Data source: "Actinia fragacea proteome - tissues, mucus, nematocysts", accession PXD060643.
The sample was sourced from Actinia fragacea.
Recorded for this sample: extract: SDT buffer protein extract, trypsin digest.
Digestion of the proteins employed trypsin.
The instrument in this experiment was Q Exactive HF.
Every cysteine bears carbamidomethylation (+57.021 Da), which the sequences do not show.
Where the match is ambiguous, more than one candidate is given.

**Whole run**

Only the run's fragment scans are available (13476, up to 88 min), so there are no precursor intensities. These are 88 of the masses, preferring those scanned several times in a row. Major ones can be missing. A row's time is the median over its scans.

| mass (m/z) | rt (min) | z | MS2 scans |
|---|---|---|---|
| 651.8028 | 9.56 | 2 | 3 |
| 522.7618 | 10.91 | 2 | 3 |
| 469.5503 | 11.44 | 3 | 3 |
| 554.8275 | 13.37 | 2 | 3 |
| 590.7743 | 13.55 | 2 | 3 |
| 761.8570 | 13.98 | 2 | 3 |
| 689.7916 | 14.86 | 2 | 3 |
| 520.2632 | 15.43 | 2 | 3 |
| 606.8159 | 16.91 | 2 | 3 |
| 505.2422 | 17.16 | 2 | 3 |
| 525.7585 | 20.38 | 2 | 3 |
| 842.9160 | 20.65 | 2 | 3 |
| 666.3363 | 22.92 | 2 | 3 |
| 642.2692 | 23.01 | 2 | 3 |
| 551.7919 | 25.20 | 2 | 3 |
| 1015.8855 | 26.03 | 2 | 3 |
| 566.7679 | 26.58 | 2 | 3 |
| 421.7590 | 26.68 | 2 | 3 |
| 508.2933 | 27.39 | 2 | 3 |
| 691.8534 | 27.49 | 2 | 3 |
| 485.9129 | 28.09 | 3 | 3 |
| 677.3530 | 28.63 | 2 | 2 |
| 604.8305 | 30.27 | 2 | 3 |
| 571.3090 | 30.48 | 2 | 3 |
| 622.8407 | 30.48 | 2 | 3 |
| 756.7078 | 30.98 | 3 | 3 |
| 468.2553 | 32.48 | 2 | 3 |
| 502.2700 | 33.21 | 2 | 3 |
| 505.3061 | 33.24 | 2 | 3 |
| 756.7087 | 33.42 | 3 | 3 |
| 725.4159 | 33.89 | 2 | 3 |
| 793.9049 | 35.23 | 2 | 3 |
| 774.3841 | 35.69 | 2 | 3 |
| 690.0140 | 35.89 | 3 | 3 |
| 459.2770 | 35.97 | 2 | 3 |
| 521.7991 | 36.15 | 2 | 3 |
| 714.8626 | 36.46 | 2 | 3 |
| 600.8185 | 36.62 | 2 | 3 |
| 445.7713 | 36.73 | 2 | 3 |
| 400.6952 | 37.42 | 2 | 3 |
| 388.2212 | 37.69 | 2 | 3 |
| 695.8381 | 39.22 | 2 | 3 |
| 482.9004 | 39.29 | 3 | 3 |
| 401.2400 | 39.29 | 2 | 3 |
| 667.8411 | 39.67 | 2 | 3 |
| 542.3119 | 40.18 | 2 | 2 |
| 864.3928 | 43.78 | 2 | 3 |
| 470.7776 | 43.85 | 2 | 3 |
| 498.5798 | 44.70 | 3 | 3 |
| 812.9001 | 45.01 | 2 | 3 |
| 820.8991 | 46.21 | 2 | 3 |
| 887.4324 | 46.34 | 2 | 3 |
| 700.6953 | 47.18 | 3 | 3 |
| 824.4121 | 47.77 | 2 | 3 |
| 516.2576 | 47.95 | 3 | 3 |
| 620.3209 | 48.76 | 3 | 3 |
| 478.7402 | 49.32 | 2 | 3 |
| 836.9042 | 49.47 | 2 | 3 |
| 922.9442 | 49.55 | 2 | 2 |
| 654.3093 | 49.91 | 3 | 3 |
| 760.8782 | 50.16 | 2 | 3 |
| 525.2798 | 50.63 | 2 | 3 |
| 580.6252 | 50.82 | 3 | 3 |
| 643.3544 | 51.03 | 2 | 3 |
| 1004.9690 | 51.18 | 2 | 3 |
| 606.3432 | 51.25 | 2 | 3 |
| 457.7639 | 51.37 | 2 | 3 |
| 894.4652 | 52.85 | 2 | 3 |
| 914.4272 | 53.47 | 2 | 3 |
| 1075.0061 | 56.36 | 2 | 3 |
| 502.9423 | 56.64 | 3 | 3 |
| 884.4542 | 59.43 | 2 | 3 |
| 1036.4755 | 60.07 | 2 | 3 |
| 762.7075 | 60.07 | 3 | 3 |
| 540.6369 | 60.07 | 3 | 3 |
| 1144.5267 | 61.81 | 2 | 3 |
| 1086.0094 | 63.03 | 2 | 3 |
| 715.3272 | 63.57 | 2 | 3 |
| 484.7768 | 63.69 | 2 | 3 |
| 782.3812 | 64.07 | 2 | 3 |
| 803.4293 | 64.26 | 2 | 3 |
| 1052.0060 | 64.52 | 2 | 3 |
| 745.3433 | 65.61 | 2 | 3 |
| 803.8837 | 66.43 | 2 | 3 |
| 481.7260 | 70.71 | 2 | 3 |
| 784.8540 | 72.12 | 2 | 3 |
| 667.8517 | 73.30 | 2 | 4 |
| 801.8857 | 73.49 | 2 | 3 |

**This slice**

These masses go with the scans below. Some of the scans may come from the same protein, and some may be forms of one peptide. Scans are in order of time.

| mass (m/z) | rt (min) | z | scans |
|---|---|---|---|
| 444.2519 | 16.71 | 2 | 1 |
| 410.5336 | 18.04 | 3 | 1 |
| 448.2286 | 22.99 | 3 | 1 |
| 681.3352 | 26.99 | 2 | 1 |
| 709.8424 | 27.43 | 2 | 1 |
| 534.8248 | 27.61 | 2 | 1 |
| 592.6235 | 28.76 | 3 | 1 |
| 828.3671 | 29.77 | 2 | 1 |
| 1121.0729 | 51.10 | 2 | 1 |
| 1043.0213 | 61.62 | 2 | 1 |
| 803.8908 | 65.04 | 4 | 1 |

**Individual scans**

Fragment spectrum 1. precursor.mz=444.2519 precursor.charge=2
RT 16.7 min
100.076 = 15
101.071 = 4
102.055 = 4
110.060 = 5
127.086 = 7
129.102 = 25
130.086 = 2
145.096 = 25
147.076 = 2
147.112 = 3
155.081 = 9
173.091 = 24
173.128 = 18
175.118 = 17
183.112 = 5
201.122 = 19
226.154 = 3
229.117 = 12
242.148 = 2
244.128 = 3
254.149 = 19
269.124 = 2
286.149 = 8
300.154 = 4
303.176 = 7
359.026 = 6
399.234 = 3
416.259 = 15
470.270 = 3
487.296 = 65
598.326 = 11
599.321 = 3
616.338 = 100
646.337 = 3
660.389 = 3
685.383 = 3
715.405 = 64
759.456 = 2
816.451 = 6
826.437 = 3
Fragment annotation: Q immonium at 101.07, E immonium at 102.06, a2 at 145.10, b2-18 at 155.08, b2 at 173.09, internal TV-28 at 173.13, y1 at 175.12, internal TV-18 at 183.11, internal TV at 201.12, internal VE at 229.12, internal LQ at 242.15, b3-18 at 254.15, y2-17 at 286.15, internal VEA at 300.15, y2 at 303.18, y3-17 at 399.23, y3 at 416.26, y4-17 at 470.27, y4 at 487.30, y5-18 at 598.33, y5 at 616.34, y6 at 715.41, y7 at 816.45
Ranking:
1. ATVEALQR (99%)

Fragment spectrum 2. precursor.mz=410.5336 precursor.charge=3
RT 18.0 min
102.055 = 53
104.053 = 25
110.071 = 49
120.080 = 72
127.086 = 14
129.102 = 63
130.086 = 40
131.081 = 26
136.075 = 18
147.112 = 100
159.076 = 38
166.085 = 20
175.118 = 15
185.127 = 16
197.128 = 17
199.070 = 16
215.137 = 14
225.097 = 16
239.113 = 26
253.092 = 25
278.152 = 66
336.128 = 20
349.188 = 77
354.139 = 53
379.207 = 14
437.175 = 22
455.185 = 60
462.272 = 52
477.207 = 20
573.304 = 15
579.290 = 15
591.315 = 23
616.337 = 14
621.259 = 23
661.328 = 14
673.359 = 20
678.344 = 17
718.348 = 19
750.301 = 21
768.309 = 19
Fragment annotation: E immonium at 102.06, M immonium at 104.05, H immonium at 110.07, y1-18 at 129.10, y1-17 at 130.09, y1 at 147.11, internal LA at 185.13, b2-18 at 199.07, internal DH-28 at 225.10, internal HT at 239.11, internal DH at 253.09, y2 at 278.15, b3-18 at 336.13, y3 at 349.19, b3 at 354.14, b4-18 at 437.18, b4 at 455.19, y4 at 462.27, y5-18 at 573.30, y5 at 591.32, b6-18 at 621.26, y6 at 678.34, b7-18 at 750.30, b7 at 768.31
Ranking:
1. TDHTPSELAMK (99%)

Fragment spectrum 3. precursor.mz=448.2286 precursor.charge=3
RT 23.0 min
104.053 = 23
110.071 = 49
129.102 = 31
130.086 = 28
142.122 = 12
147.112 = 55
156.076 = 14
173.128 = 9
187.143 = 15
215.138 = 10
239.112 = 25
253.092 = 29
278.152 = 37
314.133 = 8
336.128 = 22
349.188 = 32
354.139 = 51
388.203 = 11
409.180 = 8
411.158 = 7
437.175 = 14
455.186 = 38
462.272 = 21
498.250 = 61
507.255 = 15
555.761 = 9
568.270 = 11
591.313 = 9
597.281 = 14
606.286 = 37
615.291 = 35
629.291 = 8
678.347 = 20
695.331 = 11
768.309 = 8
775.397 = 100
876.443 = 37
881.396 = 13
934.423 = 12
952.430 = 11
Relative to scan 2, this peptide measures about 113.08 Da heavier. The peaks in common include scan 2's y1, y2, y3, y4, y5 and y6. Shifted by that mass: that scan's b4 to 568.27 (b5 here), b7 to 881.40 (b8 here).
Fragment annotation: M immonium at 104.05, H immonium at 110.07, y1-18 at 129.10, y1-17 at 130.09, y1 at 147.11, a2 at 187.14, b2 at 215.14, internal HT at 239.11, internal DH at 253.09, y2 at 278.15, internal PSE at 314.13, internal TDH-18 at 336.13, y3 at 349.19, internal TDH at 354.14, y7^2 at 388.20, internal TDHT at 455.19, y4 at 462.27, y9-18^2 at 498.25, y9^2 at 507.26, y10-18^2 at 555.76, b5 at 568.27, y5 at 591.31, y11-18^2 at 606.29, y11^2 at 615.29, internal PSELAM at 629.29, y6 at 678.35, y7 at 775.40, y8 at 876.44, b8 at 881.40
Ranking:
1. ITDHTPSELAMK (99%)

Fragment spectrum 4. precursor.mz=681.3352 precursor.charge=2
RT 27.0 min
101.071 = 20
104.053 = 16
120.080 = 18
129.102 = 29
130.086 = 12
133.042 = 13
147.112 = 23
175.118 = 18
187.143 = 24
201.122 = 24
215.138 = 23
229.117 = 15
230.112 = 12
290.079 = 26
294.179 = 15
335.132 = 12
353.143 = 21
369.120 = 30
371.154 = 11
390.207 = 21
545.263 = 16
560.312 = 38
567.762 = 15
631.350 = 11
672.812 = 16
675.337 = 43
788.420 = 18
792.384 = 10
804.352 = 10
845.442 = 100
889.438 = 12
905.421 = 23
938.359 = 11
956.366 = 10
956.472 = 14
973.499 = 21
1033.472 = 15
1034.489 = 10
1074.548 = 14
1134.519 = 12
Fragment annotation: Q immonium at 101.07, y1 at 175.12, b4-18 at 371.15, y3 at 390.21, y5 at 560.31, parent-17^2 at 672.81, y6 at 675.34, y7 at 788.42, y8 at 845.44, y9-17 at 956.47, y9 at 973.50, y10 at 1074.55
Ranking:
1. EGTTQGLDGLSQR (99%)

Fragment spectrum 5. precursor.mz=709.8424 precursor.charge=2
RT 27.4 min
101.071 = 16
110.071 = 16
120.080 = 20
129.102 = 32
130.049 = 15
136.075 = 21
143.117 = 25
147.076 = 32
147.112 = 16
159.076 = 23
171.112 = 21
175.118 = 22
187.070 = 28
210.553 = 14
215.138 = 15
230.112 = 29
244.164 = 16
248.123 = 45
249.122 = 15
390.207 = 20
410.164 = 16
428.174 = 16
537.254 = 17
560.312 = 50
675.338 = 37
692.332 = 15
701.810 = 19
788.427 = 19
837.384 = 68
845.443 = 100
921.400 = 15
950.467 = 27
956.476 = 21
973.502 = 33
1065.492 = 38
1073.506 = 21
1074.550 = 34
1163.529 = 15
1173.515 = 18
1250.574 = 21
Against scan 4, the neutral mass is about 57.01 Da heavier. Recurring here: scan 4's y1, y3, y5, y6, y7, y8, y9 and y10.
Fragment annotation: Q immonium at 101.07, a2 at 159.08, y1 at 175.12, b2 at 187.07, y3 at 390.21, b5-18 at 428.17, y5 at 560.31, y6 at 675.34, y7 at 788.43, y8 at 845.44, y9-17 at 956.48, y9 at 973.50, y10 at 1074.55
Ranking:
1. GEGTTQGLDGLSQR (90%)

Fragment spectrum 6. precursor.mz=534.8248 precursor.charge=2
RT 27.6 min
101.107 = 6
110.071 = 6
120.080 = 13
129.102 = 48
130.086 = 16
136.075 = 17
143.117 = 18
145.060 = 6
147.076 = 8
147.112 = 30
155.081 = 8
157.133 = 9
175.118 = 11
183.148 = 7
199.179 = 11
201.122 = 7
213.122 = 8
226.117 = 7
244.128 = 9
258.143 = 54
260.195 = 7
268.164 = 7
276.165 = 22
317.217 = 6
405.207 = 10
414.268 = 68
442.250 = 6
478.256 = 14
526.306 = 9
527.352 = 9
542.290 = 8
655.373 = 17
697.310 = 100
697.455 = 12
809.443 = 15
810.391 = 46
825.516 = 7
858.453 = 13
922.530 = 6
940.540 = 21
Fragment annotation: a1 at 101.11, y1-18 at 129.10, y1-17 at 130.09, y1 at 147.11, b2-18 at 226.12, b2 at 244.13, y2 at 260.20, internal IPG at 268.16, y3 at 317.22, y4 at 414.27, parent-17^2 at 526.31, y5 at 527.35, b5 at 542.29, b6 at 655.37, y7 at 697.46, b8 at 809.44, y8 at 825.52, b9 at 922.53, y9 at 940.54
Ranking:
1. KDQGIIPGIK (99%)

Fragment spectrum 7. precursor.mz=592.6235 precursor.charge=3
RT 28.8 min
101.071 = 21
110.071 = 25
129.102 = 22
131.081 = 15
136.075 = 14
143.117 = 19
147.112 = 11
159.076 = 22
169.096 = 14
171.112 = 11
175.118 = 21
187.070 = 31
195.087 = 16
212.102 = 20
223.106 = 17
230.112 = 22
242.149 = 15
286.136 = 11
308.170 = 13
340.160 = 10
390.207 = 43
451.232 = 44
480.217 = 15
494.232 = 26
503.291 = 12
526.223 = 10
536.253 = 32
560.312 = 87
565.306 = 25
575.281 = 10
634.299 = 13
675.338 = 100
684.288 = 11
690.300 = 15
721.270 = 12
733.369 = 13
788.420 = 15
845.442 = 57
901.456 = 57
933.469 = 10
Relative to scan 5, the neutral mass is about 357.18 Da heavier. Recurring here: scan 5's y1, y3, y5, y6, y7 and y8.
Fragment annotation: a2 at 101.07, internal GT-28 at 131.08, internal GL-28 at 143.12, internal GT at 159.08, internal GL at 171.11, y1 at 175.12, internal GE at 187.07, b3-18 at 212.10, b3 at 230.11, internal GLD at 286.14, b4-18 at 340.16, y3 at 390.21, y4 at 503.29, b6-18 at 526.22, y5 at 560.31, y6 at 675.34, b8-18 at 684.29, y7 at 788.42, y8 at 845.44
Ranking:
1. AGTQGEGTTQGLDGLSQR (90%)

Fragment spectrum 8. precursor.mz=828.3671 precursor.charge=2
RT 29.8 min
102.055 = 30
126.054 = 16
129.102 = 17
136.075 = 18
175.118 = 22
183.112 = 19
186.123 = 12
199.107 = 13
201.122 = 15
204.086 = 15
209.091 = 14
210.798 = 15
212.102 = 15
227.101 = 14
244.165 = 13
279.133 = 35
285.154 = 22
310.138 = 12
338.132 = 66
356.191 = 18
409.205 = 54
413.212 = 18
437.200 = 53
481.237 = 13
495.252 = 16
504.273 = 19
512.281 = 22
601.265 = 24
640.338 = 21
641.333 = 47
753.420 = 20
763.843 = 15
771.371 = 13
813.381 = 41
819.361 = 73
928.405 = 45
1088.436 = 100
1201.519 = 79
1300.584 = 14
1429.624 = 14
Fragment annotation: a1 at 102.06, y1 at 175.12, internal SL-18 at 183.11, a2 at 199.11, internal SL at 201.12, b2-18 at 209.09, b2 at 227.10, b3-18 at 338.13, b4-18 at 437.20, y4 at 504.27, y10^2 at 601.27, y5 at 641.33, y13^2 at 763.84, y7 at 813.38, parent-18^2 at 819.36, y8 at 928.41, y9 at 1088.44, y10 at 1201.52, y11 at 1300.58, y12 at 1429.62
Ranking:
1. EPEVLCDGDHSLER (99%)

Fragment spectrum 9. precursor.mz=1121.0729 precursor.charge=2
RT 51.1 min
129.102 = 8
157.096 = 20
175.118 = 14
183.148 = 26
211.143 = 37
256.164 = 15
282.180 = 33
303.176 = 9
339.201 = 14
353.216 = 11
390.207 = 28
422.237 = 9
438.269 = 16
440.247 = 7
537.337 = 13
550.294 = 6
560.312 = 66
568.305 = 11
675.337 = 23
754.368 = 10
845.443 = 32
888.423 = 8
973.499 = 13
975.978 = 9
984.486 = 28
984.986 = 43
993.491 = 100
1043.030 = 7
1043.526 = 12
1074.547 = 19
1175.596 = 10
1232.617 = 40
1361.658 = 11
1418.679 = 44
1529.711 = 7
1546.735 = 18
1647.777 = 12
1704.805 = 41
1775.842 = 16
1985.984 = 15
Relative to scan 7, this peptide measures about 465.28 Da heavier. Recurring here: scan 7's y1, y3, y5, y6 and y8.
Fragment annotation: a2 at 129.10, b2 at 157.10, y1 at 175.12, internal PL-28 at 183.15, internal PL at 211.14, b3 at 256.16, internal PLA at 282.18, y2 at 303.18, internal PLAG at 339.20, b4 at 353.22, y3 at 390.21, internal PLAGT at 440.25, b6 at 537.34, y5 at 560.31, internal PLAGTQ at 568.31, y6 at 675.34, y8 at 845.44, y18^2 at 888.42, y9 at 973.50, y20-18^2 at 984.49, y20-17^2 at 984.99, y20^2 at 993.49, y21^2 at 1043.03, y21^2 13C at 1043.53, y10 at 1074.55, y11 at 1175.60, y12 at 1232.62, y13 at 1361.66, y14 at 1418.68, y15-17 at 1529.71, y15 at 1546.74, y16 at 1647.78, y17 at 1704.81, y18 at 1775.84, y20 at 1985.98
Ranking:
1. GVVPLAGTQGEGTTQGLDGLSQR (99%)

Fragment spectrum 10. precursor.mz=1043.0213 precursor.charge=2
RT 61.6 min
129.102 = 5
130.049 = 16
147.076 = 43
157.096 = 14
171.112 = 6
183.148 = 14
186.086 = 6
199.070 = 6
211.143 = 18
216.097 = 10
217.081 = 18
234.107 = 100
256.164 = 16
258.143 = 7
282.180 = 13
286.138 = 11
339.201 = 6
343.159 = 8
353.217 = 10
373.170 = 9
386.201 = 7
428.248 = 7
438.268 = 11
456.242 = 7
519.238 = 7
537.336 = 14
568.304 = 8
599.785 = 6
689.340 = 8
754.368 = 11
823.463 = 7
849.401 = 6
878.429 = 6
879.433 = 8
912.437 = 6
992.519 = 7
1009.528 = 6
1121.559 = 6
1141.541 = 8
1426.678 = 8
Against scan 9, this peptide measures about 156.10 Da lighter. The peaks in common include that scan's b2, b3, b4 and b6. Shifted by that mass: that scan's y2 to 147.08 (y1 here), y3 to 234.11 (y2 here), y6 to 519.24 (y5 here), y8 to 689.34 (y7 here).
Fragment annotation: a2 at 129.10, y1-17 at 130.05, y1 at 147.08, b2 at 157.10, internal GL at 171.11, internal PL-28 at 183.15, internal QG at 186.09, internal PL at 211.14, y2-18 at 216.10, y2-17 at 217.08, y2 at 234.11, b3 at 256.16, internal GLS at 258.14, internal PLA at 282.18, internal GLD at 286.14, internal PLAG at 339.20, internal GLDG at 343.16, b4 at 353.22, internal DGLS at 373.17, y4-18 at 386.20, y5 at 519.24, b6 at 537.34, internal PLAGTQ at 568.30, y7 at 689.34, b9 at 823.46, b11 at 1009.53
Ranking:
1. GVVPLAGTQGEGTTQGLDGLSQ (90%)

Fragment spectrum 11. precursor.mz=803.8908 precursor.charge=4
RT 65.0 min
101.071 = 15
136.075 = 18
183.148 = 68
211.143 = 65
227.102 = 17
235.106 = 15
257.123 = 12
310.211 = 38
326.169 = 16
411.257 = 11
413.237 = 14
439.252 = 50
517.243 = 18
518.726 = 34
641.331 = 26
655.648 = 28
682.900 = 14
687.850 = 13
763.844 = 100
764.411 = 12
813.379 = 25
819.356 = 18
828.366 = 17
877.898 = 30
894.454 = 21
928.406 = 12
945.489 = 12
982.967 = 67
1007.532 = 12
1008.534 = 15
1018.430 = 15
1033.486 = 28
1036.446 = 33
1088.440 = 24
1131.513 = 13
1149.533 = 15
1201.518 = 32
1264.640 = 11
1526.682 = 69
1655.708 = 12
Compared with scan 8, this peptide measures about 1556.81 Da heavier. Shared peaks include scan 8's y5, y7, y8, y9, y10 and y13^2.
Fragment annotation: Q immonium at 101.07, Y immonium at 136.08, internal PI-28 at 183.15, internal PI at 211.14, internal EP at 227.10, b2 at 235.11, internal QQ at 257.12, internal IVP at 310.21, internal VEP at 326.17, internal PIVE at 439.25, y5 at 641.33, y17^3 at 655.65, y13^2 at 763.84, y7 at 813.38, y14-18^2 at 819.36, y14^2 at 828.37, y15^2 at 877.90, y8 at 928.41, y17^2 at 982.97, b9-18 at 1018.43, b9 at 1036.45, y9 at 1088.44, b10-18 at 1131.51, b10 at 1149.53, y10 at 1201.52, y13 at 1526.68, y14 at 1655.71
Ranking:
1. YATICQQNGIVPIVEPEVLCDGDHSLER (90%)

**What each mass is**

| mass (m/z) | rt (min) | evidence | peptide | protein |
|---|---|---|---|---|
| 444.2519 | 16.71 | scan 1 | ATVEALQR | Fructose-bisphosphate aldolase (A0A6P8H7K2) |
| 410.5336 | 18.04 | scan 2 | TDHTPSELAMK | Fructose-bisphosphate aldolase (A0A6P8H7K2) |
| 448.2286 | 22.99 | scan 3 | ITDHTPSELAMK | Fructose-bisphosphate aldolase (A0A6P8H7K2) |
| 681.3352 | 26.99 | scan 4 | EGTTQGLDGLSQR | Fructose-bisphosphate aldolase (A0A6P8H7K2) |
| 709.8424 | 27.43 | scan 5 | GEGTTQGLDGLSQR | Fructose-bisphosphate aldolase (A0A6P8H7K2) |
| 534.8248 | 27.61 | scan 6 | KDQGIIPGIK | Fructose-bisphosphate aldolase (A0A6P8H7K2) |
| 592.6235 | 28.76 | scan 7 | AGTQGEGTTQGLDGLSQR | Fructose-bisphosphate aldolase (A0A6P8H7K2) |
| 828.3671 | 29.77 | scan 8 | EPEVLCDGDHSLER | Fructose-bisphosphate aldolase (A0A6P8H7K2) |
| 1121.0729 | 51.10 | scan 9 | GVVPLAGTQGEGTTQGLDGLSQR | Fructose-bisphosphate aldolase (A0A6P8H7K2) |
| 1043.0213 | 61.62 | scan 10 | GVVPLAGTQGEGTTQGLDGLSQ | Fructose-bisphosphate aldolase (A0A6P8H7K2) |
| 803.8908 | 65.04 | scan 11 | YATICQQNGIVPIVEPEVLCDGDHSLER | Fructose-bisphosphate aldolase (A0A6P8H7K2) |

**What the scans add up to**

- Scans 1, 2, 3, 4, 5, 6, 7, 8, 9, 10 and 11: 11 peptides of Fructose-bisphosphate aldolase (LOC116288771, A0A6P8H7K2, Actinia tenebrosa). These scans cover residues 96-105, 109-131, 151-162, 171-198 and 249-256 of its 359 residues.